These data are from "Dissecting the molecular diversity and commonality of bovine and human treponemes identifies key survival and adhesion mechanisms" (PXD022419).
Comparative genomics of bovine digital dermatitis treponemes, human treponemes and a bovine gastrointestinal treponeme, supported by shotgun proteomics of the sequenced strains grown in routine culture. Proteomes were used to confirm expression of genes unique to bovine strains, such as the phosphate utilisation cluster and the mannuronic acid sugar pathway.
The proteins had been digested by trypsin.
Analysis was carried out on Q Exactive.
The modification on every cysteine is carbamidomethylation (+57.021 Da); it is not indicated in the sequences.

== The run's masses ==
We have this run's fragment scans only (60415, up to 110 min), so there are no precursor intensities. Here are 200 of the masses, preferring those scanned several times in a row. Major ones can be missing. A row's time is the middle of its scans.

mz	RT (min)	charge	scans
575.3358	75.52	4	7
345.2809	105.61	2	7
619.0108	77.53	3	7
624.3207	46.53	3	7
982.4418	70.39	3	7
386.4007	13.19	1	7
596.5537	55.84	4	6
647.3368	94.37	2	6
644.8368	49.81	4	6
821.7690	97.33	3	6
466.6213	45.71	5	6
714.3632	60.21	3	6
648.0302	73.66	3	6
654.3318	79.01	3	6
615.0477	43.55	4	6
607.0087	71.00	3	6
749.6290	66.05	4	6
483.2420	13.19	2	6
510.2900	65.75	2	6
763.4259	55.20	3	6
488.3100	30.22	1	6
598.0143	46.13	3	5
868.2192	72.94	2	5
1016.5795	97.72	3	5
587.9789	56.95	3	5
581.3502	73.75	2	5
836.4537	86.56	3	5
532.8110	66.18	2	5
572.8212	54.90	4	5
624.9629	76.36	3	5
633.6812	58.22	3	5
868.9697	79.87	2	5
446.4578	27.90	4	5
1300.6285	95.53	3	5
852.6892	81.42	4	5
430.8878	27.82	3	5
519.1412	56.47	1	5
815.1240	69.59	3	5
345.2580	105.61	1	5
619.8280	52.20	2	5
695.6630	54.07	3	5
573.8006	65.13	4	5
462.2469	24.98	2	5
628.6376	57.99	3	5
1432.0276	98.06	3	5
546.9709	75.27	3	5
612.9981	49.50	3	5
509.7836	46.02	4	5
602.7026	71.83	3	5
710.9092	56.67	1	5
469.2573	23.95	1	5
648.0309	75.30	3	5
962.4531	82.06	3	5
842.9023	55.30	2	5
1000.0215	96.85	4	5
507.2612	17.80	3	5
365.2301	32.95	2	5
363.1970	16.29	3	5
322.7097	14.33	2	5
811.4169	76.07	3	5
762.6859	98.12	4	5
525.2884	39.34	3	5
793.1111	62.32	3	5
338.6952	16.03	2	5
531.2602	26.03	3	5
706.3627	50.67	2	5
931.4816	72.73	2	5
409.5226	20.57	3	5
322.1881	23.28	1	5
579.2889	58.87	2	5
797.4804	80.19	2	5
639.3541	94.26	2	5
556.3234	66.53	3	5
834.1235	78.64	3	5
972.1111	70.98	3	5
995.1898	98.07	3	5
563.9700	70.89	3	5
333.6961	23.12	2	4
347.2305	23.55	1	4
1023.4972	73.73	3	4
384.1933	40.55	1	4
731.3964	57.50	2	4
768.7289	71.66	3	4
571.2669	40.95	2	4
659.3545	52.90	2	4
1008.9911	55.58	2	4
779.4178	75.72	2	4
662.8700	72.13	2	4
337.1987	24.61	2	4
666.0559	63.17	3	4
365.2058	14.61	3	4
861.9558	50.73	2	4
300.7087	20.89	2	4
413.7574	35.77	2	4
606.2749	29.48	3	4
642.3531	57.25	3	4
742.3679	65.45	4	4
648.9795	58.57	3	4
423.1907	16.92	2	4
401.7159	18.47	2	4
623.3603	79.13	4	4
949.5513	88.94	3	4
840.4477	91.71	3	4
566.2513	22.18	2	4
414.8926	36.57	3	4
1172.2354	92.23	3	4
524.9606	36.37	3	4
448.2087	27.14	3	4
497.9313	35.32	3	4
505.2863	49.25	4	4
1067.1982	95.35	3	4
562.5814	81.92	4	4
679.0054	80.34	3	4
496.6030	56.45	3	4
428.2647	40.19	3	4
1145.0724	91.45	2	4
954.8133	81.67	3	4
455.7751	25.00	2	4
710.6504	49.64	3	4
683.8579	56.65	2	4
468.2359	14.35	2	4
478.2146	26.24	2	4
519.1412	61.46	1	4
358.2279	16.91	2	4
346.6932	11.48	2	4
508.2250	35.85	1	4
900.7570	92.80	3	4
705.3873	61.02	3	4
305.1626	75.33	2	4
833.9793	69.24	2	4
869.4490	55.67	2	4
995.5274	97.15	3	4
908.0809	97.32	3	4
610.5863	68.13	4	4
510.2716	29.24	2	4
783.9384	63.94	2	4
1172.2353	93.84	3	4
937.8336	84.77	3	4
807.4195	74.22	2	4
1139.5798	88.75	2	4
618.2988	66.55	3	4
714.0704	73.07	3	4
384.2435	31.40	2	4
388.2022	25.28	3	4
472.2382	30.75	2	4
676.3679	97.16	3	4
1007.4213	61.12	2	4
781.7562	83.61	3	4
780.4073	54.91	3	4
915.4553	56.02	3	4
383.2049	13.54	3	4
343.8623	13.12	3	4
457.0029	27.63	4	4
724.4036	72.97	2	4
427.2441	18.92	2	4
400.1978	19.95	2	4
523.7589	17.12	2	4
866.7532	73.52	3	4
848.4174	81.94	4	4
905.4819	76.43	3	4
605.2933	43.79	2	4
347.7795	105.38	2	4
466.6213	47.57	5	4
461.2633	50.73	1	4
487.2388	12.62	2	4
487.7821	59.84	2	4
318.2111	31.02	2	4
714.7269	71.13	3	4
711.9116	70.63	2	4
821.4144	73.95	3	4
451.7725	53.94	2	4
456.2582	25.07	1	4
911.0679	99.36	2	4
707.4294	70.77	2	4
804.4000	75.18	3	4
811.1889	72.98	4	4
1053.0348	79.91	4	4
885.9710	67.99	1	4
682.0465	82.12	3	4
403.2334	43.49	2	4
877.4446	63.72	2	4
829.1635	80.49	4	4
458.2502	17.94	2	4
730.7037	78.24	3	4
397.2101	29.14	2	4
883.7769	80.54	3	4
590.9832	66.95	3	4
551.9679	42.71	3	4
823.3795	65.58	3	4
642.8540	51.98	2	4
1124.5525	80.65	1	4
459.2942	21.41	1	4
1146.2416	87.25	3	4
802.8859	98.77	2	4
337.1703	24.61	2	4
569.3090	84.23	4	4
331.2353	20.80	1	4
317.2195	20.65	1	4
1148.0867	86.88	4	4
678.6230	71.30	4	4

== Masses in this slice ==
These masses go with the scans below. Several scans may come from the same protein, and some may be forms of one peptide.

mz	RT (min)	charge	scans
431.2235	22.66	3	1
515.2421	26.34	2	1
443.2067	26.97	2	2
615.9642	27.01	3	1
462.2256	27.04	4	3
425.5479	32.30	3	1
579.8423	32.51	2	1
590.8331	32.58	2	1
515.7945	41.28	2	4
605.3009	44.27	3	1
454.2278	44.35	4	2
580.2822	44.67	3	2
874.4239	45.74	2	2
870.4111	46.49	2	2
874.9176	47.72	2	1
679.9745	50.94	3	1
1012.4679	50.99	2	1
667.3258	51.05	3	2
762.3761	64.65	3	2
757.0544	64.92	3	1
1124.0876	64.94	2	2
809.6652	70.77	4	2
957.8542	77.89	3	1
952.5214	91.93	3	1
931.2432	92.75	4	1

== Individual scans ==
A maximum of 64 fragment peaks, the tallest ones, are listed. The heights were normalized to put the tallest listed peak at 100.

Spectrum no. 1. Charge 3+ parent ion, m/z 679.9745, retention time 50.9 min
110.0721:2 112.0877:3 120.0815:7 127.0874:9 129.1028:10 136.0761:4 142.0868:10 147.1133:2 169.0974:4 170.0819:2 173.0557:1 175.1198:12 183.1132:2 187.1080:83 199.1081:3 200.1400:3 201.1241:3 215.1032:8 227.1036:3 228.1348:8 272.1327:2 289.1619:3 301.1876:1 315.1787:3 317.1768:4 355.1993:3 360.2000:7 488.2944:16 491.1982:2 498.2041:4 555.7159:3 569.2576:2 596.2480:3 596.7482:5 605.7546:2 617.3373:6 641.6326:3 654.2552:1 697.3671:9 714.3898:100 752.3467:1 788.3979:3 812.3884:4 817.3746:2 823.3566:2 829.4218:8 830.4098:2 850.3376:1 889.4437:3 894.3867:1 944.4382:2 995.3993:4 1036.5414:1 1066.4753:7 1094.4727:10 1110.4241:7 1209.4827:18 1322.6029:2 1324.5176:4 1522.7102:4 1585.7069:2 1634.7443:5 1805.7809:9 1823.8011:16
Suggested sequence: no reliable match

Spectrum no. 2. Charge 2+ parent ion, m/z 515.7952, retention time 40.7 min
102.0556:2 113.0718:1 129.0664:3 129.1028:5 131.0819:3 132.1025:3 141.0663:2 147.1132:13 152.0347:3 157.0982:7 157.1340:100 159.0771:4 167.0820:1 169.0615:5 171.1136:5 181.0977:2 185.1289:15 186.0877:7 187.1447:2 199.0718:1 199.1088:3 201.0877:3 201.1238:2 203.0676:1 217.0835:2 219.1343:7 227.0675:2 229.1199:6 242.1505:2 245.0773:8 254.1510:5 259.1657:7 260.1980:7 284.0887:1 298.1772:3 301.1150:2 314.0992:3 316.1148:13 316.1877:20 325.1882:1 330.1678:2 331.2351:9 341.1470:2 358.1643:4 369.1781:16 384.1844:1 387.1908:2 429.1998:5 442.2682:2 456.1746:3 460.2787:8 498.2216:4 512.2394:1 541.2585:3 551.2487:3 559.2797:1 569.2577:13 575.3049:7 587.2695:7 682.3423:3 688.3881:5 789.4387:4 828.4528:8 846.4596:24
Suggested sequence: AIGTLDEAIK
Probability correct: 30%
Alternatives: AIGTLDEALK - 30%; AIGTIDEAIK - 30%; AIGTIDEALK - 10%
I/L variants: identical fragment masses.
Source protein: Flagellar filament 33 kDa core protein (P21989, Treponema phagedenis)
Peak labels for the leading candidate: 147.1132 y1+, 260.1980 y2+, 331.2351 y3+, 460.2787 y4+, 575.3049 y5+, 688.3881 y6+, 789.4387 y7+, 846.4596 y8+, 185.1289 b2+, 242.1505 b3+, 129.1028 y1-H2O+, 442.2682 y4-H2O+, 828.4528 y8-H2O+, 325.1882 b4-H2O+, 682.3423 b7-H2O+, 157.1340 a2+, 131.0819 int GT-CO, 141.0663 int GT-H2O, 159.0771 int GT, 171.1136 int IG, 201.0877 int EA, 201.1238 int LD-CO, 217.0835 int DE-CO, 227.0675 int DE-H2O, 229.1199 int LD, 245.0773 int DE, 316.1148 int DEA, 330.1678 int TLD, 358.1643 int LDE, 387.1908 int GTLD, 429.1998 int LDEA, 102.0556 imm E

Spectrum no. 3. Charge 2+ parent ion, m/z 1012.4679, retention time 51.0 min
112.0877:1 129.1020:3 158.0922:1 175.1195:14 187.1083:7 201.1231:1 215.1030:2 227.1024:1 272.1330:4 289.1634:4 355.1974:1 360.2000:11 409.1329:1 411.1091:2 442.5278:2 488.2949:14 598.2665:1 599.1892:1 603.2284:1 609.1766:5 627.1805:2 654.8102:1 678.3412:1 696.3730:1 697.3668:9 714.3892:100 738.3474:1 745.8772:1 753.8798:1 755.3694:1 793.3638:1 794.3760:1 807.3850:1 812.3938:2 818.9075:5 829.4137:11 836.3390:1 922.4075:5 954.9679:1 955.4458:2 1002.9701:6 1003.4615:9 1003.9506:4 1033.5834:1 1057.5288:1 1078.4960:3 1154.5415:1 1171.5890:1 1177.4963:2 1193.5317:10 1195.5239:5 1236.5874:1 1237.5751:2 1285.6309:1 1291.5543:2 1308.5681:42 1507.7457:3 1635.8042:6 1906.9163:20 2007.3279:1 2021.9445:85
Suggested sequence: DVGDESILNIDDPEKANR, carrying an aluminium ion in place of three protons (+23.958 Da) at an undetermined site
Probability correct: 90%
Source protein: Flagellar filament 33 kDa core protein (P21989, Treponema phagedenis)
Peak labels: 175.1195 y1+, 289.1634 y2+, 360.2000 y3+, 488.2949 y4+, 714.3892 y6+, 829.4137 y7+, 1057.5288 y9+, 215.1030 b2+, 411.1091 b4+, 627.1805 b6+, 158.0922 y1-NH3+, 272.1330 y2-NH3+, 696.3730 y6-H2O+, 697.3668 y6-NH3+, 812.3938 y7-NH3+, 1154.5415 y10-NH3+, 609.1766 b6-H2O+, 1177.4963 b11-H2O+, 187.1083 a2+, 599.1892 a6+, 1003.4615 prec-H2O++, 1003.9506 prec-NH3++, 201.1231 int SI, 227.1024 int PE, 355.1974 int PEK, 112.0877 imm R-NH3

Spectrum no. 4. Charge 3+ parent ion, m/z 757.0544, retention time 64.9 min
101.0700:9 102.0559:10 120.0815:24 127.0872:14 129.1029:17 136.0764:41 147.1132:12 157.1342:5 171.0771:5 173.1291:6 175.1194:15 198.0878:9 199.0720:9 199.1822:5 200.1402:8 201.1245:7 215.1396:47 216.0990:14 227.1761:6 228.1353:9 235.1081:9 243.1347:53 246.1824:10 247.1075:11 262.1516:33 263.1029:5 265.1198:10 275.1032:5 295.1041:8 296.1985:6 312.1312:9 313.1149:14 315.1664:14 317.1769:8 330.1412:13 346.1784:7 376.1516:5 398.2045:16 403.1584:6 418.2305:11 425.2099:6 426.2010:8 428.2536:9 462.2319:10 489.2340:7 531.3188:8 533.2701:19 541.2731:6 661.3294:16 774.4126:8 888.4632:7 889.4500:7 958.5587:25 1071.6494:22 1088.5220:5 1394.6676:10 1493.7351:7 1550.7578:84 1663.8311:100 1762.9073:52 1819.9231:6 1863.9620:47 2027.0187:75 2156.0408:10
Suggested sequence: LEYTVIGVNVAAENLQAAESR + a sodium ion in place of a proton (+21.982 Da) (site open)
Probability correct: 90%
Source protein: Flagellar filament 33 kDa core protein (P21989, Treponema phagedenis)
Peak labels: 175.1194 y1+, 262.1516 y2+, 462.2319 y4+, 533.2701 y5+, 661.3294 y6+, 774.4126 y7+, 888.4632 y8+, 1394.6676 y13+, 1493.7351 y14+, 1550.7578 y15+, 1663.8311 y16+, 1762.9073 y17+, 1863.9620 y18+, 2027.0187 y19+, 243.1347 b2+, 489.2340 b4-H2O+, 215.1396 a2+, 173.1291 int TV-CO, 200.1402 int NL-CO, 201.1245 int TV, 228.1353 int NL, 247.1075 int YT-H2O, 265.1198 int YT, 101.0700 imm Q, 102.0559 imm E, 136.0764 imm Y

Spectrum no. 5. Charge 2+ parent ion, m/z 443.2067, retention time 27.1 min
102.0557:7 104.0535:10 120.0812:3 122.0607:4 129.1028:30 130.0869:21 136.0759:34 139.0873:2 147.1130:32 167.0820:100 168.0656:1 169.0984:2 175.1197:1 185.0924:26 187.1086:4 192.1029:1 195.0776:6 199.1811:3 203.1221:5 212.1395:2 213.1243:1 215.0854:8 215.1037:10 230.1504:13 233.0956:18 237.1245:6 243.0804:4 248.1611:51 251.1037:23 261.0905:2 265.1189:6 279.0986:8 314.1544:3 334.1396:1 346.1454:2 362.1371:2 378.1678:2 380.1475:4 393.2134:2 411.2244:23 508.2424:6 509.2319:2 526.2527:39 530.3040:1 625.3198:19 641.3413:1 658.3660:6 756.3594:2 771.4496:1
Suggested sequence: EMVDYTK
Probability correct: 99%
Source protein: Flagellar filament 33 kDa core protein (P21989, Treponema phagedenis)
Peak labels: 147.1130 y1+, 248.1611 y2+, 411.2244 y3+, 526.2527 y4+, 625.3198 y5+, 756.3594 y6+, 261.0905 b2+, 129.1028 y1-H2O+, 130.0869 y1-NH3+, 230.1504 y2-H2O+, 393.2134 y3-H2O+, 508.2424 y4-H2O+, 243.0804 b2-H2O+, 102.0557 a1+, 233.0956 a2+, 187.1086 int VD-CO, 215.1037 int VD, 237.1245 int YT-CO, 251.1037 int DY-CO, 265.1189 int YT, 279.0986 int DY, 346.1454 int MVD, 362.1371 int DYT-H2O, 378.1678 int VDY, 380.1475 int DYT, 104.0535 imm M, 136.0759 imm Y

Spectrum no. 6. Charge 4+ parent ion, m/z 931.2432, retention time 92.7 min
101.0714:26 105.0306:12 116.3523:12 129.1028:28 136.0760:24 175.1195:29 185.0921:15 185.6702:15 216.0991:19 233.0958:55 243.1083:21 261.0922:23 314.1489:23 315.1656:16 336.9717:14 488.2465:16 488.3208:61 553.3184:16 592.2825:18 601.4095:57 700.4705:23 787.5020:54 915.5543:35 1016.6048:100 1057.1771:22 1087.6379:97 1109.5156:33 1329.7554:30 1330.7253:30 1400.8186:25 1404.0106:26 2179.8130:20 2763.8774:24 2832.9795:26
Suggested sequence: EMVDYTKNQILVQSGTAMLAQANQATQSVLSLLR
Probability correct: 90%
Source protein: Flagellar filament 33 kDa core protein (P21989, Treponema phagedenis)
Peak labels: 175.1195 y1+, 488.3208 y4+, 601.4095 y5+, 700.4705 y6+, 787.5020 y7+, 915.5543 y8+, 1016.6048 y9+, 1087.6379 y10+, 1329.7554 y12+, 261.0922 b2+, 233.0958 a2+, 216.0991 int QS, 243.1083 int NQ, 314.1489 int QAN, 315.1656 int VQS, 101.0714 imm Q, 136.0760 imm Y

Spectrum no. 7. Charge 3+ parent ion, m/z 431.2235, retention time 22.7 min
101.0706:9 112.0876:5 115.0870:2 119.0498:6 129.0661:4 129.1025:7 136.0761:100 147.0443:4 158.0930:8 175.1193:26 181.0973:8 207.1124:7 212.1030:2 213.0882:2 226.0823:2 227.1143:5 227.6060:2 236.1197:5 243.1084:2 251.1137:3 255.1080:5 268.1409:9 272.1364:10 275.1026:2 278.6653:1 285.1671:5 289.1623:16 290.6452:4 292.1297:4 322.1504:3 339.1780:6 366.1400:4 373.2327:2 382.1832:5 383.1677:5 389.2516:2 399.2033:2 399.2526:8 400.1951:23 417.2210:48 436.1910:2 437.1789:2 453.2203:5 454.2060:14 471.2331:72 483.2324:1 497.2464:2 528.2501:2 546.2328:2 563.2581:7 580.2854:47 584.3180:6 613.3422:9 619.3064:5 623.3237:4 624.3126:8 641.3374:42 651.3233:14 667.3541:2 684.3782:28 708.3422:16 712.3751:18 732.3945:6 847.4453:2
Suggested sequence: QRADLGAYQNR
Probability correct: 99%
Source protein: Flagellar filament 33 kDa core protein (P21989, Treponema phagedenis)
Peak labels: 175.1193 y1+, 289.1623 y2+, 417.2210 y3+, 580.2854 y4+, 290.6452 y4++, 651.3233 y5+, 708.3422 y6+, 285.1671 b2+, 471.2331 b4+, 236.1197 b4++, 584.3180 b5+, 641.3374 b6+, 712.3751 b7+, 158.0930 y1-NH3+, 272.1364 y2-NH3+, 400.1951 y3-NH3+, 563.2581 y4-NH3+, 268.1409 b2-NH3+, 339.1780 b3-NH3+, 453.2203 b4-H2O+, 454.2060 b4-NH3+, 227.1143 b4-H2O++, 227.6060 b4-NH3++, 623.3237 b6-H2O+, 624.3126 b6-NH3+, 101.0706 a1+, 613.3422 a6+, 684.3782 a7+, 129.0661 int GA, 243.1084 int QN, 292.1297 int YQ, 112.0876 imm R-NH3, 136.0761 imm Y

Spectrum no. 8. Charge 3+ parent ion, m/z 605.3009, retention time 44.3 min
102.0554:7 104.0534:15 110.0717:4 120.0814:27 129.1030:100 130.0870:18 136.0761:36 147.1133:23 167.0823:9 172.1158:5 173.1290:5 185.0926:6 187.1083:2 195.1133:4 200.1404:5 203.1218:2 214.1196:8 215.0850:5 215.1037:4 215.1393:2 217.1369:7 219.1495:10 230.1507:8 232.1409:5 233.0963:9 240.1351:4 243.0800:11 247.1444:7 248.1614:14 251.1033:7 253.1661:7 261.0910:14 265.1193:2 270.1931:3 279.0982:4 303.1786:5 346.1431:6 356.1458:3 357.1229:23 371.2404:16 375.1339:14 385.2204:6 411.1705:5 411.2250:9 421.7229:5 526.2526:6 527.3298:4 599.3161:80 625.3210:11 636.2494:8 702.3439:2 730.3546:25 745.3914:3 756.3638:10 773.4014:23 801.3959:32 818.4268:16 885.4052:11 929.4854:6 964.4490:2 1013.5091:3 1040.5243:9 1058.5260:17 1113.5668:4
Compared with scan 5, the neutral mass is about 928.48 Da heavier. Recurring here: scan 5's y1+, y2+, y3+, y4+, y5+ and y6+.
Suggested sequence: IRDVDMAKEMVDYTK
Probability correct: 99%
Source protein: Flagellar filament 33 kDa core protein (P21989, Treponema phagedenis)
Peak labels: 147.1133 y1+, 248.1614 y2+, 411.2250 y3+, 526.2526 y4+, 625.3210 y5+, 756.3638 y6+, 885.4052 y7+, 1013.5091 y8+, 270.1931 b2+, 385.2204 b3+, 599.3161 b5+, 730.3546 b6+, 801.3959 b7+, 929.4854 b8+, 1058.5260 b9+, 702.3439 b12++, 129.1030 y1-H2O+, 130.0870 y1-NH3+, 230.1507 y2-H2O+, 253.1661 b2-NH3+, 1040.5243 b9-H2O+, 773.4014 a7+, 187.1083 int DV-CO, 200.1404 int AK, 215.1037 int DV, 233.0963 int EM-CO, 243.0800 int EM-H2O, 251.1033 int DY-CO, 261.0910 int EM, 265.1193 int YT, 279.0982 int DY, 346.1431 int VDM, 102.0554 imm E, 104.0534 imm M, 136.0761 imm Y

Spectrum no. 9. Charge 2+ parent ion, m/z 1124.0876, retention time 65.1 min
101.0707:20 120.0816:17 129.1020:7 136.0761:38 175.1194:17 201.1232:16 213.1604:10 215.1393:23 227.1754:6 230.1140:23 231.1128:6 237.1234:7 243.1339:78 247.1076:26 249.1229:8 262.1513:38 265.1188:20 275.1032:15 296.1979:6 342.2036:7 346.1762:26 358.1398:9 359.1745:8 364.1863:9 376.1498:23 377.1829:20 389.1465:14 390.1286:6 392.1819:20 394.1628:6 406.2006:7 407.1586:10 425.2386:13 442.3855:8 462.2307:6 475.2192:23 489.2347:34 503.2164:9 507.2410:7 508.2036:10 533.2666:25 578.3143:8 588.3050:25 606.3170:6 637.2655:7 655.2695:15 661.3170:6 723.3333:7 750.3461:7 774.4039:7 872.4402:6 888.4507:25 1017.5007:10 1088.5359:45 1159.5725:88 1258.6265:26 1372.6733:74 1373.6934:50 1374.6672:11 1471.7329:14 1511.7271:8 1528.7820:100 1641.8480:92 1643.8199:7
Relative to scan 4, the neutral mass is about 21.98 Da lighter. The peaks in common include that scan's b2+, y1+, y2+, y4+, y5+, y6+, y7+ and y8+. Moved by the same mass: scan 4's y13+ to 1372.6733, y14+ to 1471.7329, y15+ to 1528.7820, y16+ to 1641.8480.
Suggested sequence: LEYTVIGVNVAAENLQAAESR
Probability correct: 99%
Source protein: Flagellar filament 33 kDa core protein (P21989, Treponema phagedenis)
Peak labels: 175.1194 y1+, 262.1513 y2+, 462.2307 y4+, 533.2666 y5+, 661.3170 y6+, 774.4039 y7+, 888.4507 y8+, 1017.5007 y9+, 1088.5359 y10+, 1159.5725 y11+, 1258.6265 y12+, 1372.6733 y13+, 1471.7329 y14+, 1528.7820 y15+, 1641.8480 y16+, 243.1339 b2+, 406.2006 b3+, 507.2410 b4+, 606.3170 b5+, 1511.7271 y15-NH3+, 489.2347 b4-H2O+, 588.3050 b5-H2O+, 215.1393 a2+, 578.3143 a5+, 201.1232 int TV, 213.1604 int VI, 237.1234 int YT-CO, 247.1076 int YT-H2O, 265.1188 int YT, 346.1762 int YTV-H2O, 364.1863 int YTV, 376.1498 int EYT-H2O, 394.1628 int EYT, 101.0707 imm Q, 136.0761 imm Y

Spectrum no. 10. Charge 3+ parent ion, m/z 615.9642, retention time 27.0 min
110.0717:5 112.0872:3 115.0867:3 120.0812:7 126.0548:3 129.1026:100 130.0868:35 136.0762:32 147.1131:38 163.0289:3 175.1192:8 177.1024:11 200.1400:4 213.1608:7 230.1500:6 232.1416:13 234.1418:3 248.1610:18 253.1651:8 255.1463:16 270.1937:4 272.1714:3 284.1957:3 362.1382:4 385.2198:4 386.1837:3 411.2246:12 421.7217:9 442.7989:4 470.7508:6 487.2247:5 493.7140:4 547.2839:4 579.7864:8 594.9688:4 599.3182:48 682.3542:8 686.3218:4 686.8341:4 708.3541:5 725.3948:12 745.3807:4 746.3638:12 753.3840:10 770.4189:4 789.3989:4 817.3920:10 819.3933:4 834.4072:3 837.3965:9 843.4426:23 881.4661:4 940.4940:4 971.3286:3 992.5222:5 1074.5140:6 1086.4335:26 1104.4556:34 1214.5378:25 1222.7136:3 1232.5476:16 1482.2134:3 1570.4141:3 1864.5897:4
Against scan 8, the neutral mass is about 31.99 Da heavier. Shared peaks include that scan's b2+, b3+, b5+, y1+, y2+ and y3+.
Suggested sequence: IRDVDM[+15.9949]AKEM[+15.9949]VDYTK
Probability correct: 99%
Source protein: Flagellar filament 33 kDa core protein (P21989, Treponema phagedenis)
Peak labels: 147.1131 y1+, 248.1610 y2+, 411.2246 y3+, 270.1937 b2+, 385.2198 b3+, 599.3182 b5+, 746.3638 b6+, 817.3920 b7+, 1074.5140 b9+, 129.1026 y1-H2O+, 130.0868 y1-NH3+, 230.1500 y2-H2O+, 708.3541 y6-CH4SO+, 837.3965 y7-CH4SO+, 253.1651 b2-NH3+, 682.3542 b6-CH4SO+, 789.3989 a7+, 362.1382 int VDM[+15.9949], 112.0872 imm R-NH3, 136.0762 imm Y

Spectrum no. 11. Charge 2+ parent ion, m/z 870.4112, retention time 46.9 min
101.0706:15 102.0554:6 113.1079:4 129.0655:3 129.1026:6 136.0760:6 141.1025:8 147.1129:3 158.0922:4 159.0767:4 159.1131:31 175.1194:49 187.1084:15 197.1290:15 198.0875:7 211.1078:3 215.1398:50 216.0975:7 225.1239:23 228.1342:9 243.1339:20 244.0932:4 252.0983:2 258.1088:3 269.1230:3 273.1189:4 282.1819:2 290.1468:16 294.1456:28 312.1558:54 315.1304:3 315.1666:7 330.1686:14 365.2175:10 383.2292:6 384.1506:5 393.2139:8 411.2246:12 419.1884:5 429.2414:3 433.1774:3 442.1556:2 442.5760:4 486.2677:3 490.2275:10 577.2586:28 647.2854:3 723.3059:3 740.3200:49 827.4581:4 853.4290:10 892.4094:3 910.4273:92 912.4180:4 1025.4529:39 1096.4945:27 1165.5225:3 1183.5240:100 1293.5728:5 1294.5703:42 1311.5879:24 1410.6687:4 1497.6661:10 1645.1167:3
Suggested sequence: ELSVQSAN[+0.9840]GIYSAEDR
Probability correct: 99%
Source protein: Flagellar filament 33 kDa core protein (P21989, Treponema phagedenis)
Peak labels: 175.1194 y1+, 290.1468 y2+, 419.1884 y3+, 490.2275 y4+, 577.2586 y5+, 740.3200 y6+, 910.4273 y8+, 1025.4529 y9+, 1096.4945 y10+, 1183.5240 y11+, 1311.5879 y12+, 1410.6687 y13+, 1497.6661 y14+, 243.1339 b2+, 330.1686 b3+, 429.2414 b4+, 158.0922 y1-NH3+, 273.1189 y2-NH3+, 723.3059 y6-NH3+, 892.4094 y8-H2O+, 1165.5225 y11-H2O+, 1293.5728 y12-H2O+, 1294.5703 y12-NH3+, 647.2854 y12-H2O++, 225.1239 b2-H2O+, 312.1558 b3-H2O+, 411.2246 b4-H2O+, 102.0554 a1+, 215.1398 a2+, 159.0767 int SA, 159.1131 int SV-CO, 187.1084 int SV, 198.0875 int QS-H2O, 216.0975 int QS, 228.1342 int VQ, 244.0932 int AN[+0.9840]G, 315.1666 int SVQ, 101.0706 imm Q, 136.0760 imm Y

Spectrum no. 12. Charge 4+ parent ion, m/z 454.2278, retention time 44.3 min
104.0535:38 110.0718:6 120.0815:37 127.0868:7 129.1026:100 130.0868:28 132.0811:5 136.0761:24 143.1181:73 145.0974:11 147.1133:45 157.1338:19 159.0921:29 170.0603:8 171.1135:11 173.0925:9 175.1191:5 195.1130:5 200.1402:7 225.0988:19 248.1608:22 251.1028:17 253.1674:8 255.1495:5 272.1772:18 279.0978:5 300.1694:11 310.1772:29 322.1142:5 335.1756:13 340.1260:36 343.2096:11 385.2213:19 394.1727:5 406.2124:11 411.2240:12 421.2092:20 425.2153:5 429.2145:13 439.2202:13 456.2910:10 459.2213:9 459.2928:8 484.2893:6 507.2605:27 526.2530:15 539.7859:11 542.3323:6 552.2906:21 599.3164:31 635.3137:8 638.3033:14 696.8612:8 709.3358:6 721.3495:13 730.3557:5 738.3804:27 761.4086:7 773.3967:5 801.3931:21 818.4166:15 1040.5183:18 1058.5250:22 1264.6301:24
The same neutral mass as scan 8, in a different charge state and at about the same time. Recurring here: scan 8's b5+, b6+, b7+, b9+, y1+, y2+, y3+ and y4+.
Suggested sequence: IRDVDMAKEMVDYTK
Probability correct: 99%
Source protein: Flagellar filament 33 kDa core protein (P21989, Treponema phagedenis)
Peak labels: 147.1133 y1+, 248.1608 y2+, 411.2240 y3+, 526.2530 y4+, 507.2605 y8++, 385.2213 b3+, 484.2893 b4+, 599.3164 b5+, 730.3557 b6+, 801.3931 b7+, 1058.5250 b9+, 129.1026 y1-H2O+, 130.0868 y1-NH3+, 253.1674 b2-NH3+, 127.0868 b2-NH3++, 1040.5183 b9-H2O+, 456.2910 a4+, 773.3967 a7+, 104.0535 imm M, 136.0761 imm Y
Looks chimeric with: SHDLVTAMTAGMK (3+, m/z 454.56): 225.0988 b2+, 335.1756 y3+, 340.1260 b3+, 406.2124 y4+, 638.3033 y6+, 709.3358 y7+

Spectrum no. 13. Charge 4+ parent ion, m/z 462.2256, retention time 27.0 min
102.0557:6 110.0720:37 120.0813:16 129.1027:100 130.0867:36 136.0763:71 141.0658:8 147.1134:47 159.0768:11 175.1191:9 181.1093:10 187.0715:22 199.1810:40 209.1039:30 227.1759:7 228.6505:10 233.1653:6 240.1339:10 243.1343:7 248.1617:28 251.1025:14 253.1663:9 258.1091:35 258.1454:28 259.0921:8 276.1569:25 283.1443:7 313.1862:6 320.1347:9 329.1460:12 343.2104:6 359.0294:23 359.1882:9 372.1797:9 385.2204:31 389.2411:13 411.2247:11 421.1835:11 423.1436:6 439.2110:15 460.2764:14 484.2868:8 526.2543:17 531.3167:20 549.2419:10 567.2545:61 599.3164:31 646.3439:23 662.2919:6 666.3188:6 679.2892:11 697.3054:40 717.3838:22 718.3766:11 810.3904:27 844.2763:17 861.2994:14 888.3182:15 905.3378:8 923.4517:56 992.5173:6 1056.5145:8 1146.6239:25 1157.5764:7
Same neutral mass as scan 10, in a different charge state and at about the same time. The peaks in common include scan 10's b3+, b5+, y1+, y2+ and y3+.
Suggested sequence: IRDVDM[+15.9949]AKEM[+15.9949]VDYTK
Probability correct: 99%
Source protein: Flagellar filament 33 kDa core protein (P21989, Treponema phagedenis)
Peak labels: 147.1134 y1+, 248.1617 y2+, 411.2247 y3+, 526.2543 y4+, 385.2204 b3+, 484.2868 b4+, 599.3164 b5+, 129.1027 y1-H2O+, 130.0867 y1-NH3+, 253.1663 b2-NH3+, 1056.5145 b9-H2O+, 102.0557 imm E, 136.0763 imm Y
Looks chimeric with: HAETAGVADAALEK (3+, m/z 461.57): 209.1039 b2+, 276.1569 y2+, 389.2411 y3+, 460.2764 y4+, 531.3167 y5+, 567.2545 b6+, 646.3439 y6+, 666.3188 b7+, 717.3838 y7+

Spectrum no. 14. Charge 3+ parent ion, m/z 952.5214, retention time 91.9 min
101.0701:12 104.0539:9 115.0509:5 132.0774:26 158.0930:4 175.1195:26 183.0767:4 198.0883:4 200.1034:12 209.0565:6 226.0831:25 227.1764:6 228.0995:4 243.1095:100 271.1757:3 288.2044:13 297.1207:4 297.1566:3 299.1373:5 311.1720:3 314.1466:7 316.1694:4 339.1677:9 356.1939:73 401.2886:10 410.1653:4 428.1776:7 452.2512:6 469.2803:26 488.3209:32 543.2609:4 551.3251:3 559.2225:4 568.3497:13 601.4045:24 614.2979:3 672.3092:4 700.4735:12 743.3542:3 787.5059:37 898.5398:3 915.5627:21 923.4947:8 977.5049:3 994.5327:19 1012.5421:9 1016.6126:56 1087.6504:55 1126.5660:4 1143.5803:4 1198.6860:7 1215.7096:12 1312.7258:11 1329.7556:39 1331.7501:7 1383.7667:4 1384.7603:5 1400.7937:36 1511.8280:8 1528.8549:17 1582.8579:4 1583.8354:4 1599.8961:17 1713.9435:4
Relative to scan 6, this peptide measures about 866.40 Da lighter. Shared peaks include scan 6's y4+, y5+, y6+, y7+, y8+, y9+, y10+ and y12+.
Suggested sequence: NQILVQSGTAMLAQANQATQSVLSLLR
Probability correct: 99%
Source protein: Flagellar filament 33 kDa core protein (P21989, Treponema phagedenis)
Peak labels: 175.1195 y1+, 288.2044 y2+, 401.2886 y3+, 488.3209 y4+, 601.4045 y5+, 700.4735 y6+, 787.5059 y7+, 915.5627 y8+, 1016.6126 y9+, 1087.6504 y10+, 1215.7096 y11+, 1329.7556 y12+, 1400.7937 y13+, 1528.8549 y14+, 1599.8961 y15+, 243.1095 b2+, 356.1939 b3+, 469.2803 b4+, 568.3497 b5+, 1012.5421 b10+, 1143.5803 b11+, 158.0930 y1-NH3+, 271.1757 y2-NH3+, 898.5398 y8-NH3+, 1198.6860 y11-NH3+, 1312.7258 y12-NH3+, 1383.7667 y13-NH3+, 1511.8280 y14-NH3+, 1582.8579 y15-NH3+, 226.0831 b2-NH3+, 339.1677 b3-NH3+, 452.2512 b4-NH3+, 551.3251 b5-NH3+, 923.4947 b9-H2O+, 994.5327 b10-H2O+, 1126.5660 b11-NH3+, 200.1034 int AQ, 227.1764 int IL, 314.1466 int QAN, 316.1694 int AML, 101.0701 imm Q, 104.0539 imm M, 1384.7603 y13-NH3+ isotope

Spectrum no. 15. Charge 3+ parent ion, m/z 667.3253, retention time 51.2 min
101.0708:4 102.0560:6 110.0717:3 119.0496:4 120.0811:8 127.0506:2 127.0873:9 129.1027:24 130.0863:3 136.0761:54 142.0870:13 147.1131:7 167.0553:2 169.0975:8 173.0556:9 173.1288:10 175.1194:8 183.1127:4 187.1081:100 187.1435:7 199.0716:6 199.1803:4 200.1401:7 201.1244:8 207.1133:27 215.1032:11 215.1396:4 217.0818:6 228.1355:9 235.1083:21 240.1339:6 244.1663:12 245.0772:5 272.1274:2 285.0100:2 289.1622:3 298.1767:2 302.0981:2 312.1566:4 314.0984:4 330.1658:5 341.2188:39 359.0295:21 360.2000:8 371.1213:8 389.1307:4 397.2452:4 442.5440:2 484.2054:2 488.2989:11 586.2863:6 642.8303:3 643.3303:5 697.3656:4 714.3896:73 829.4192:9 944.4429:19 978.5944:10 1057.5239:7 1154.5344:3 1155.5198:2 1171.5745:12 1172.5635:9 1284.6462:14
Compared with scan 3, this peptide measures about 23.97 Da lighter. Recurring here: scan 3's b2+, y1+, y2+, y3+, y4+, y6+, y7+ and y9+.
Suggested sequence: DVGDESILNIDDPEKANR
Probability correct: 99%
Source protein: Flagellar filament 33 kDa core protein (P21989, Treponema phagedenis)
Peak labels: 175.1194 y1+, 289.1622 y2+, 360.2000 y3+, 488.2989 y4+, 714.3896 y6+, 829.4192 y7+, 944.4429 y8+, 1057.5239 y9+, 1171.5745 y10+, 586.2863 y10++, 1284.6462 y11+, 642.8303 y11++, 215.1032 b2+, 272.1274 b3+, 697.3656 y6-NH3+, 1154.5344 b11-NH3+, 187.1081 a2+, 173.0556 int GD, 173.1288 int SI-CO, 183.1127 int SI-H2O, 199.0716 int ES-H2O, 200.1401 int KA, 201.1244 int SI, 217.0818 int ES, 228.1355 int LN, 245.0772 int DE, 302.0981 int GDE, 312.1566 int ESI-H2O, 330.1658 int ESI, 341.2188 int ILN, 389.1307 int GDES, 102.0560 imm E

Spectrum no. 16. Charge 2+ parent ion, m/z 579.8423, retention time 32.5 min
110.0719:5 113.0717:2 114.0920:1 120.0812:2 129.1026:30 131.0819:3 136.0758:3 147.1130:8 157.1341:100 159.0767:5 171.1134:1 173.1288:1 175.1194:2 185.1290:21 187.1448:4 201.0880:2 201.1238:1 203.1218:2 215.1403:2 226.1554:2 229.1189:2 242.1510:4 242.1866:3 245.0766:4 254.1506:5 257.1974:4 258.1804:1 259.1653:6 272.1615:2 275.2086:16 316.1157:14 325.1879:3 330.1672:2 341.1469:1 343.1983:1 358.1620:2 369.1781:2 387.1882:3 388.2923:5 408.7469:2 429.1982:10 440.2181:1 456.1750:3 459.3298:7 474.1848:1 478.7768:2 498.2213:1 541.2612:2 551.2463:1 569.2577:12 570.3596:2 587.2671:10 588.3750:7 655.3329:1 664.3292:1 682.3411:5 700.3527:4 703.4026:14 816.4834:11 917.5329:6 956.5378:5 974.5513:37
Suggested sequence: AIGTLDEAIKK
Probability correct: 30%
Alternatives: AIGTLDEALKK - 30%; AIGTIDEAIKK - 30%; AIGTIDEALKK - 10%
I/L variants: identical fragment masses.
Source protein: Flagellar filament 33 kDa core protein (P21989, Treponema phagedenis)
Peak labels for the leading candidate: 147.1130 y1+, 275.2086 y2+, 388.2923 y3+, 459.3298 y4+, 588.3750 y5+, 703.4026 y6+, 816.4834 y7+, 408.7469 y7++, 917.5329 y8+, 974.5513 y9+, 185.1290 b2+, 242.1510 b3+, 343.1983 b4+, 700.3527 b7+, 129.1026 y1-H2O+, 257.1974 y2-H2O+, 258.1804 y2-NH3+, 570.3596 y5-H2O+, 956.5378 y9-H2O+, 478.7768 y9-H2O++, 325.1879 b4-H2O+, 682.3411 b7-H2O+, 157.1341 a2+, 131.0819 int GT-CO, 159.0767 int GT, 171.1134 int IG, 187.1448 int TL-CO, 201.0880 int EA, 201.1238 int LD-CO, 215.1403 int TL, 229.1189 int LD, 242.1866 int IK, 245.0766 int DE, 254.1506 int IGT-H2O, 272.1615 int IGT, 316.1157 int DEA, 330.1672 int TLD, 358.1620 int LDE, 387.1882 int GTLD, 429.1982 int LDEA

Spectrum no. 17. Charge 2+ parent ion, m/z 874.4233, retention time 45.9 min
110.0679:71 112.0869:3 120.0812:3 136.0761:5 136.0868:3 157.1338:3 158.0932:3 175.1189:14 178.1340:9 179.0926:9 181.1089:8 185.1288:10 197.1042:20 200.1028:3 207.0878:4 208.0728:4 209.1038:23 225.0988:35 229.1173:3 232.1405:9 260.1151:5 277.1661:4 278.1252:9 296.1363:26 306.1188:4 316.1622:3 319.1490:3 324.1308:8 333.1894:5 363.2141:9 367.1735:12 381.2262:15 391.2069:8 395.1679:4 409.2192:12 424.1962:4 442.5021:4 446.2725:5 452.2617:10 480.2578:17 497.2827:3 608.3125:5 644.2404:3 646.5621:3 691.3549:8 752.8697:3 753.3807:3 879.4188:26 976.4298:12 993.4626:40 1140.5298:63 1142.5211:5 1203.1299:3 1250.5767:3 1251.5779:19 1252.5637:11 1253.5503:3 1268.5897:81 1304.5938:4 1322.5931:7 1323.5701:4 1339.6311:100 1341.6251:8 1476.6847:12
Suggested sequence: IASHAQFNGMNMLTGR
Probability correct: 99%
Source protein: Flagellar filament 33 kDa core protein (P21989, Treponema phagedenis)
Peak labels: 175.1189 y1+, 232.1405 y2+, 333.1894 y3+, 446.2725 y4+, 691.3549 y6+, 879.4188 y8+, 993.4626 y9+, 1140.5298 y10+, 1268.5897 y11+, 1339.6311 y12+, 1476.6847 y13+, 185.1288 b2+, 409.2192 b4+, 480.2578 b5+, 608.3125 b6+, 158.0932 y1-NH3+, 316.1622 y3-NH3+, 976.4298 y9-NH3+, 1250.5767 y11-H2O+, 1322.5931 y12-NH3+, 391.2069 b4-H2O+, 157.1338 a2+, 381.2262 a4+, 452.2617 a5+, 181.1089 int HA-CO, 197.1042 int SH-CO, 200.1028 int AQ, 207.0878 int SH-H2O, 209.1038 int HA, 225.0988 int SH, 278.1252 int ASH-H2O, 296.1363 int ASH, 367.1735 int ASHA, 424.1962 int SHAQ, 112.0869 imm R-NH3, 120.0812 imm F

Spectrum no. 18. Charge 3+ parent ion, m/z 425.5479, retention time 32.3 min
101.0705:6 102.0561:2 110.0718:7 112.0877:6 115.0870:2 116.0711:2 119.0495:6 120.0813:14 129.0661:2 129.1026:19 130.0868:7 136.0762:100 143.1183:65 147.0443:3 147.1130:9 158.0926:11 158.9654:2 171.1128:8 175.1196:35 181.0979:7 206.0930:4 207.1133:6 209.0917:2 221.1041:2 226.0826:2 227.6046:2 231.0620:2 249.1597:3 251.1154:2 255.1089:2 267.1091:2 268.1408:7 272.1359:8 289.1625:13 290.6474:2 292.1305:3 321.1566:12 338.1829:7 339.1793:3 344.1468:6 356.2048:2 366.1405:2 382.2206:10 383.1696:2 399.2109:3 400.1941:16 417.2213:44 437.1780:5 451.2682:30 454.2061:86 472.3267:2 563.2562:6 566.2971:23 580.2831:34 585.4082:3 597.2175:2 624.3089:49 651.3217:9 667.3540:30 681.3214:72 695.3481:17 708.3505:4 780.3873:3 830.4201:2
Relative to scan 7, the neutral mass is about 17.03 Da lighter. Recurring here: scan 7's y1+, y2+, y3+, y4+, y4++, y5+ and y6+. Shifted by that mass, divided by the ion's charge: that scan's b2+ to 268.1408, b4+ to 454.2061, b4++ to 227.6046, b6+ to 624.3089, b7+ to 695.3481.
Suggested sequence: [-17.0265]-QRADLGAYQNR
Probability correct: 99%
Source protein: Flagellar filament 33 kDa core protein (P21989, Treponema phagedenis)
Peak labels: 175.1196 y1+, 289.1625 y2+, 417.2213 y3+, 580.2831 y4+, 290.6474 y4++, 651.3217 y5+, 708.3505 y6+, 268.1408 b2+, 339.1793 b3+, 454.2061 b4+, 227.6046 b4++, 624.3089 b6+, 695.3481 b7+, 158.0926 y1-NH3+, 272.1359 y2-NH3+, 399.2109 y3-H2O+, 400.1941 y3-NH3+, 563.2562 y4-NH3+, 251.1154 b2-NH3+, 437.1780 b4-NH3+, 667.3540 a7+, 129.0661 int GA, 143.1183 int LG-CO, 171.1128 int LG, 292.1305 int YQ, 101.0705 imm Q, 112.0877 imm R-NH3, 136.0762 imm Y

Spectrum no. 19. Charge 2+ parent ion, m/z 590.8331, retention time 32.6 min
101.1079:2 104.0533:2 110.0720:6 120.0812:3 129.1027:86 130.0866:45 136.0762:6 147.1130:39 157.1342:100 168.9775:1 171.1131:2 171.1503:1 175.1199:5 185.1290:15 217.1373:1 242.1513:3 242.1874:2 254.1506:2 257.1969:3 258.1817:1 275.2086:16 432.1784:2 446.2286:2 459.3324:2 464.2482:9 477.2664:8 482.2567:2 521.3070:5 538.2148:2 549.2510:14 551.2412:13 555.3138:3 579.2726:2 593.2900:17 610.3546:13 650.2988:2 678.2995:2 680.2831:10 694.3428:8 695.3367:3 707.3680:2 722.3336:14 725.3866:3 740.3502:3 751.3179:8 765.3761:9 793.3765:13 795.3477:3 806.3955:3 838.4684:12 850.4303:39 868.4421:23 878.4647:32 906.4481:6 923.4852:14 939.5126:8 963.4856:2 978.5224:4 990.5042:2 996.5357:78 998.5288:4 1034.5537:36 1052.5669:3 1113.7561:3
Suggested sequence: AIGTLDEAIKK with a sodium ion in place of a proton (+21.982 Da) (unlocalised)
Probability correct: 35%
Alternatives: AIGTIDEAIKK and a sodium ion in place of a proton (+21.982 Da), position not fixed by the fragments - 35%; AIGTLDEALKK, carrying a sodium ion in place of a proton (+21.982 Da) at an undetermined site - 15%; other - 15%
I/L variants: identical fragment masses.
Source protein: Flagellar filament 33 kDa core protein (P21989, Treponema phagedenis)
Peak labels for the leading candidate: 147.1130 y1+, 275.2086 y2+, 459.3324 y4+, 610.3546 y5+, 725.3866 y6+, 838.4684 y7+, 939.5126 y8+, 996.5357 y9+, 555.3138 y10++, 185.1290 b2+, 242.1513 b3+, 722.3336 b7+, 793.3765 b8+, 906.4481 b9+, 1034.5537 b10+, 129.1027 y1-H2O+, 130.0866 y1-NH3+, 257.1969 y2-H2O+, 258.1817 y2-NH3+, 707.3680 y6-H2O+, 978.5224 y9-H2O+, 157.1342 a2+, 694.3428 a7+, 765.3761 a8+, 878.4647 a9+, 171.1131 int IG, 242.1874 int IK, 464.2482 int E[+21.9819]AIK, 101.1079 imm K

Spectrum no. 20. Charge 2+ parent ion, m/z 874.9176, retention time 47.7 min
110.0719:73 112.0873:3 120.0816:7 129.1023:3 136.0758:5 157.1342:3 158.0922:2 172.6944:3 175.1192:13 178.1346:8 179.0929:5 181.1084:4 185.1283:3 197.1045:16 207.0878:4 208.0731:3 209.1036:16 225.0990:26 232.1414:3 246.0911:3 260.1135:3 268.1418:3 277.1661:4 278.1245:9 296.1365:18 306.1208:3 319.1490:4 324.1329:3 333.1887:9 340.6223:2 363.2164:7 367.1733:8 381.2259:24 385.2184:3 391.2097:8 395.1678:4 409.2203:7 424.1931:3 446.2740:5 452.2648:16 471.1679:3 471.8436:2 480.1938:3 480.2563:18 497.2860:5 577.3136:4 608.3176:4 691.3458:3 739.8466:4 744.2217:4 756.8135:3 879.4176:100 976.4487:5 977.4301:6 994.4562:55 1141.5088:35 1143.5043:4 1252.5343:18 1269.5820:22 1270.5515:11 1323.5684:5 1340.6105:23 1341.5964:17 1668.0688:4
Compared with scan 17, this peptide measures about 0.99 Da heavier. The peaks in common include scan 17's b5+, b6+, y1+, y2+, y3+, y4+, y6+ and y8+. Moved by the same mass: that scan's y9+ to 994.4562, y10+ to 1141.5088, y11+ to 1269.5820, y12+ to 1340.6105.
Suggested sequence: IASHAQFN[+0.9840]GMNMLTGR
Probability correct: 99%
Source protein: Flagellar filament 33 kDa core protein (P21989, Treponema phagedenis)
Peak labels: 175.1192 y1+, 232.1414 y2+, 333.1887 y3+, 446.2740 y4+, 577.3136 y5+, 691.3458 y6+, 879.4176 y8+, 994.4562 y9+, 1141.5088 y10+, 1269.5820 y11+, 1340.6105 y12+, 185.1283 b2+, 409.2203 b4+, 480.2563 b5+, 608.3176 b6+, 158.0922 y1-NH3+, 976.4487 y9-H2O+, 977.4301 y9-NH3+, 1252.5343 y11-NH3+, 1323.5684 y12-NH3+, 391.2097 b4-H2O+, 157.1342 a2+, 381.2259 a4+, 452.2648 a5+, 181.1084 int HA-CO, 197.1045 int SH-CO, 207.0878 int SH-H2O, 209.1036 int HA, 225.0990 int SH, 246.0911 int MN, 278.1245 int ASH-H2O, 296.1365 int ASH, 367.1733 int ASHA, 424.1931 int SHAQ, 110.0719 imm H, 112.0873 imm R-NH3, 120.0816 imm F

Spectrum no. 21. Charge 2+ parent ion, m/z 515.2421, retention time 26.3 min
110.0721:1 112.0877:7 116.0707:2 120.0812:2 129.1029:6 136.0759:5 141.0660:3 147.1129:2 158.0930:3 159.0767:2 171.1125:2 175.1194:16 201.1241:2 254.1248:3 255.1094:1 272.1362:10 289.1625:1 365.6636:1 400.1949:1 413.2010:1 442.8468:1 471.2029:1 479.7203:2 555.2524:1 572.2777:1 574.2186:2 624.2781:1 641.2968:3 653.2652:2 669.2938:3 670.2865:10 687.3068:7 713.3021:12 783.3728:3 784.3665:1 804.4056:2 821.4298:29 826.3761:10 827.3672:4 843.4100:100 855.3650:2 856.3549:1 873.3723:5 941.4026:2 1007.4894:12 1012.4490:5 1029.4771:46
Suggested sequence: ADLGAYQNR plus a sodium ion in place of a proton (+21.982 Da), site not determined
Probability correct: 90%
Source protein: Flagellar filament 33 kDa core protein (P21989, Treponema phagedenis)
Peak labels: 175.1194 y1+, 289.1625 y2+, 821.4298 y7+, 479.7203 y8++, 855.3650 b8+, 158.0930 y1-NH3+, 272.1362 y2-NH3+, 400.1949 y3-NH3+, 804.4056 y7-NH3+, 941.4026 y8-NH3+, 827.3672 a8+, 1029.4771 prec+, 112.0877 imm R-NH3, 136.0759 imm Y

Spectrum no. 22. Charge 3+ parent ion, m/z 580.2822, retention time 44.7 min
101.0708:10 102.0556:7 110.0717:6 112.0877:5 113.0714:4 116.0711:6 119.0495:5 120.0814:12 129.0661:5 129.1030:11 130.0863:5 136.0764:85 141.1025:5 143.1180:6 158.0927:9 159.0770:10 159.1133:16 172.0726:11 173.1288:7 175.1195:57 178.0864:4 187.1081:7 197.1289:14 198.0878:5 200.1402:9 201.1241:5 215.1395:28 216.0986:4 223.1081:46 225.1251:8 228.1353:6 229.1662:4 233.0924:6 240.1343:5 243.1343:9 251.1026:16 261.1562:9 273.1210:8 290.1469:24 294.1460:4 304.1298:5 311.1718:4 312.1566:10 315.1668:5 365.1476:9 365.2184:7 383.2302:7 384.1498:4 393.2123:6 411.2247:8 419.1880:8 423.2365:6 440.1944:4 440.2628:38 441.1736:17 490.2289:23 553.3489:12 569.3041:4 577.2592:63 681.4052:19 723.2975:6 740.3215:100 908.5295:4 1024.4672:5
Against scan 11, this peptide measures about 0.98 Da lighter. Shared peaks include scan 11's b2+, y1+, y2+, y3+, y4+, y5+ and y6+. Moved by the same mass: scan 11's y9+ to 1024.4672.
Suggested sequence: ELSVQSANGIYSAEDR
Probability correct: 99%
Source protein: Flagellar filament 33 kDa core protein (P21989, Treponema phagedenis)
Peak labels: 175.1195 y1+, 290.1469 y2+, 419.1880 y3+, 490.2289 y4+, 577.2592 y5+, 740.3215 y6+, 1024.4672 y9+, 243.1343 b2+, 158.0927 y1-NH3+, 273.1210 y2-NH3+, 723.2975 y6-NH3+, 225.1251 b2-H2O+, 312.1566 b3-H2O+, 411.2247 b4-H2O+, 102.0556 a1+, 215.1395 a2+, 159.0770 int SA, 159.1133 int SV-CO, 172.0726 int NG, 173.1288 int LS-CO, 187.1081 int SV, 198.0878 int QS-H2O, 200.1402 int VQ-CO, 201.1241 int LS, 216.0986 int QS, 228.1353 int VQ, 315.1668 int SVQ, 101.0708 imm Q, 112.0877 imm R-NH3, 136.0764 imm Y
Looks chimeric with: SYNIQLPPAR (2+, m/z 579.82): 251.1026 b2+, 365.1476 b3+, 440.2628 y4+, 553.3489 y5+, 681.4052 y6+, 908.5295 y8+

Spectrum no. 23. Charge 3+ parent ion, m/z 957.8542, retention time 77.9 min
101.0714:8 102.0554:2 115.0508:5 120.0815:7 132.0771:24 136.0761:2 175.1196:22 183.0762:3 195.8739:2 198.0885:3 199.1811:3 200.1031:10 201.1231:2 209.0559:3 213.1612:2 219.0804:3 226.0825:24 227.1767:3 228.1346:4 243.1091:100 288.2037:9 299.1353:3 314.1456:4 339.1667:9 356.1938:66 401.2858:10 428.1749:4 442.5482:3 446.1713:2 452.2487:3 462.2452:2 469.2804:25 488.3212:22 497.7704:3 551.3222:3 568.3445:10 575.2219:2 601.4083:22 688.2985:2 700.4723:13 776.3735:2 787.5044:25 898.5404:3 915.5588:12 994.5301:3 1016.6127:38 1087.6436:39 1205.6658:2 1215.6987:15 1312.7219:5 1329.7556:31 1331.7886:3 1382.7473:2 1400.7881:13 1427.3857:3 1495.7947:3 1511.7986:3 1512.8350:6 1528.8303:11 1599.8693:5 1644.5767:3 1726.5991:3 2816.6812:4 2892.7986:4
Against scan 14, the neutral mass is about 16.00 Da heavier. Shared peaks include that scan's y8+, y9+, y10+, y11+, y12+, y13+, y14+ and y15+.
Suggested sequence: NQILVQSGTAM[+15.9949]LAQANQATQSVLSLLR
Probability correct: 99%
Source protein: Flagellar filament 33 kDa core protein (P21989, Treponema phagedenis)
Peak labels: 175.1196 y1+, 288.2037 y2+, 401.2858 y3+, 488.3212 y4+, 601.4083 y5+, 700.4723 y6+, 787.5044 y7+, 915.5588 y8+, 1016.6127 y9+, 1087.6436 y10+, 1215.6987 y11+, 1329.7556 y12+, 1400.7881 y13+, 1528.8303 y14+, 1599.8693 y15+, 243.1091 b2+, 356.1938 b3+, 469.2804 b4+, 568.3445 b5+, 898.5404 y8-NH3+, 1312.7219 y12-NH3+, 1511.7986 y14-NH3+, 226.0825 b2-NH3+, 339.1667 b3-NH3+, 452.2487 b4-NH3+, 551.3222 b5-NH3+, 994.5301 b10-H2O+, 199.1811 int IL-CO, 200.1031 int AQ, 201.1231 int LS, 213.1612 int LV, 219.0804 int AM[+15.9949], 227.1767 int IL, 228.1346 int VQ, 314.1456 int QAN, 101.0714 imm Q

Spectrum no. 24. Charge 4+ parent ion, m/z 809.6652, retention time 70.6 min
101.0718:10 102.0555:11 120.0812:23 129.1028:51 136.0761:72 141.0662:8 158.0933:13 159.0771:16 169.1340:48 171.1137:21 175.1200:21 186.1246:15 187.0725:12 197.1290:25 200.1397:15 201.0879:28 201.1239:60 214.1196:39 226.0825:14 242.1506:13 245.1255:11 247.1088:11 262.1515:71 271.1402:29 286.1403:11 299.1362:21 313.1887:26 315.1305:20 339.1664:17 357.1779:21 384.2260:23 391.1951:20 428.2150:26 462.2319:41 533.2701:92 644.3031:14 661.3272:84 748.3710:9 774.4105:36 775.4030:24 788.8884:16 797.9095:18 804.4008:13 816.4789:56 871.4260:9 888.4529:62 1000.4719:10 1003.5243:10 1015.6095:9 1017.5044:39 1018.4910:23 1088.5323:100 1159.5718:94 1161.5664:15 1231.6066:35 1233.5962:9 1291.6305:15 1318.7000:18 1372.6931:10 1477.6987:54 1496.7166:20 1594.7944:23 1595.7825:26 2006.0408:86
Compared with scan 9, this peptide measures about 988.47 Da heavier. The peaks in common include that scan's y5+, y6+, y7+, y8+, y9+, y10+, y11+ and y13+. Shifted by that mass: scan 9's b2+ to 1231.6066 (b11+ here), b5+ to 1594.7944 (b14+ here).
Suggested sequence: ADLGAYQNRLEYTVIGVNVAAENLQAAESR
Probability correct: 99%
Source protein: Flagellar filament 33 kDa core protein (P21989, Treponema phagedenis)
Peak labels: 175.1200 y1+, 262.1515 y2+, 391.1951 y3+, 462.2319 y4+, 533.2701 y5+, 661.3272 y6+, 774.4105 y7+, 888.4529 y8+, 1017.5044 y9+, 1088.5323 y10+, 1159.5718 y11+, 1372.6931 y13+, 187.0725 b2+, 357.1779 b4+, 428.2150 b5+, 1231.6066 b11+, 748.3710 b13++, 1594.7944 b14+, 797.9095 b14++, 158.0933 y1-NH3+, 245.1255 y2-NH3+, 644.3031 y6-NH3+, 871.4260 y8-NH3+, 1000.4719 y9-NH3+, 339.1664 b4-H2O+, 1477.6987 b13-H2O+, 788.8884 b14-H2O++, 159.0771 a2+, 171.1137 int LG, 186.1246 int VN-CO, 201.0879 int AE, 201.1239 int TV, 214.1196 int VN, 242.1506 int LQ, 271.1402 int GVN, 286.1403 int DLG, 313.1887 int VNV, 315.1305 int AEN, 384.2260 int IGVN, 101.0718 imm Q, 102.0555 imm E, 136.0761 imm Y

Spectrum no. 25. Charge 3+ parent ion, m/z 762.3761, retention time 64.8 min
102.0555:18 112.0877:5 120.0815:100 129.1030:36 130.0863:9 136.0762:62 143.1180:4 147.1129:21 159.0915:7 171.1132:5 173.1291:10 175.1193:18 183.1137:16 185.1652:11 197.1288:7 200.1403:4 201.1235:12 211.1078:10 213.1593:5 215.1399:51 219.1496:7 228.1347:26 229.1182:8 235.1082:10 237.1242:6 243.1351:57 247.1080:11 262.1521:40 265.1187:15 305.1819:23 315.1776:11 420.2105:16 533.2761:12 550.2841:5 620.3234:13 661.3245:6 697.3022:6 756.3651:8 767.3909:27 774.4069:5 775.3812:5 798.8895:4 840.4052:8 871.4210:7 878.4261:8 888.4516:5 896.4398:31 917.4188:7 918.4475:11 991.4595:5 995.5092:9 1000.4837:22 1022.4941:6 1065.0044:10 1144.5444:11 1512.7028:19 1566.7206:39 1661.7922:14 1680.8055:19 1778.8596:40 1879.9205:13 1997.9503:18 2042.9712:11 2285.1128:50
Relative to scan 9, the neutral mass is about 37.95 Da heavier. The peaks in common include scan 9's b2+, y1+, y2+, y5+, y6+, y7+ and y8+. Moved by the same mass: scan 9's y15+ to 1566.7206.
Suggested sequence: LEYTVIGVNVAAENLQAAESR plus a calcium ion in place of two protons (+37.947 Da), site not determined
Probability correct: 90%
Source protein: Flagellar filament 33 kDa core protein (P21989, Treponema phagedenis)
Peak labels: 175.1193 y1+, 262.1521 y2+, 533.2761 y5+, 661.3245 y6+, 774.4069 y7+, 888.4516 y8+, 1566.7206 y15+, 840.4052 y16++, 1778.8596 y17+, 1879.9205 y18+, 2042.9712 y19+, 243.1351 b2+, 871.4210 y8-NH3+, 697.3022 y13-NH3++, 1661.7922 y16-H2O+, 215.1399 a2+, 756.3651 prec-H2O+++, 2285.1128 prec+, 102.0555 imm E, 112.0877 imm R-NH3, 136.0762 imm Y

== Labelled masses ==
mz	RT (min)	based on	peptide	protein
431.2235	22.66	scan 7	QRADLGAYQNR	Flagellar filament 33 kDa core protein (P21989)
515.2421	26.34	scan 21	ADLGAYQNR, carrying a sodium ion in place of a proton (+21.982 Da) at an undetermined site	Flagellar filament 33 kDa core protein (P21989)
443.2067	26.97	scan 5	EMVDYTK	Flagellar filament 33 kDa core protein (P21989)
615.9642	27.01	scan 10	IRDVDM[+15.9949]AKEM[+15.9949]VDYTK	Flagellar filament 33 kDa core protein (P21989)
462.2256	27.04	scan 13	IRDVDM[+15.9949]AKEM[+15.9949]VDYTK	Flagellar filament 33 kDa core protein (P21989)
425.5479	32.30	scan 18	[-17.0265]-QRADLGAYQNR	Flagellar filament 33 kDa core protein (P21989)
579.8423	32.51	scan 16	AIGTLDEAIKK (I or L uncertain)	Flagellar filament 33 kDa core protein (P21989)
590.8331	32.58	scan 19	AIGTLDEAIKK + a sodium ion in place of a proton (+21.982 Da) (site open) (I or L uncertain)	Flagellar filament 33 kDa core protein (P21989)
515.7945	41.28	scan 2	AIGTLDEAIK (I or L uncertain)	Flagellar filament 33 kDa core protein (P21989)
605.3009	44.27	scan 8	IRDVDMAKEMVDYTK	Flagellar filament 33 kDa core protein (P21989)
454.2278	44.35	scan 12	IRDVDMAKEMVDYTK	Flagellar filament 33 kDa core protein (P21989)
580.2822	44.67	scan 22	ELSVQSANGIYSAEDR	Flagellar filament 33 kDa core protein (P21989)
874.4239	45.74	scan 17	IASHAQFNGMNMLTGR	Flagellar filament 33 kDa core protein (P21989)
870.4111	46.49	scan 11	ELSVQSAN[+0.9840]GIYSAEDR	Flagellar filament 33 kDa core protein (P21989)
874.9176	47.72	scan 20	IASHAQFN[+0.9840]GMNMLTGR	Flagellar filament 33 kDa core protein (P21989)
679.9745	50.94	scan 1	unknown	-
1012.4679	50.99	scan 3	DVGDESILNIDDPEKANR and an aluminium ion in place of three protons (+23.958 Da), position not fixed by the fragments	Flagellar filament 33 kDa core protein (P21989)
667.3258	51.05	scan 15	DVGDESILNIDDPEKANR	Flagellar filament 33 kDa core protein (P21989)
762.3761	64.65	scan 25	LEYTVIGVNVAAENLQAAESR and a calcium ion in place of two protons (+37.947 Da), position not fixed by the fragments	Flagellar filament 33 kDa core protein (P21989)
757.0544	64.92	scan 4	LEYTVIGVNVAAENLQAAESR, carrying a sodium ion in place of a proton (+21.982 Da) at an undetermined site	Flagellar filament 33 kDa core protein (P21989)
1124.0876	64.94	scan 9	LEYTVIGVNVAAENLQAAESR	Flagellar filament 33 kDa core protein (P21989)
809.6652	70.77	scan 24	ADLGAYQNRLEYTVIGVNVAAENLQAAESR	Flagellar filament 33 kDa core protein (P21989)
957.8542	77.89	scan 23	NQILVQSGTAM[+15.9949]LAQANQATQSVLSLLR	Flagellar filament 33 kDa core protein (P21989)
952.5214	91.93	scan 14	NQILVQSGTAMLAQANQATQSVLSLLR	Flagellar filament 33 kDa core protein (P21989)
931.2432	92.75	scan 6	EMVDYTKNQILVQSGTAMLAQANQATQSVLSLLR	Flagellar filament 33 kDa core protein (P21989)

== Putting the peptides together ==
- Scans 2, 3, 4, 5, 6, 7, 8, 9, 10, 11, 12, 13, 14, 15, 16, 17, 18, 19, 20, 21, 22, 23, 24 and 25: 13 peptides of Flagellar filament 33 kDa core protein (P21989, Treponema phagedenis). These scans cover residues 92-107, 124-139, 181-209 and 213-286 of its 286 residues.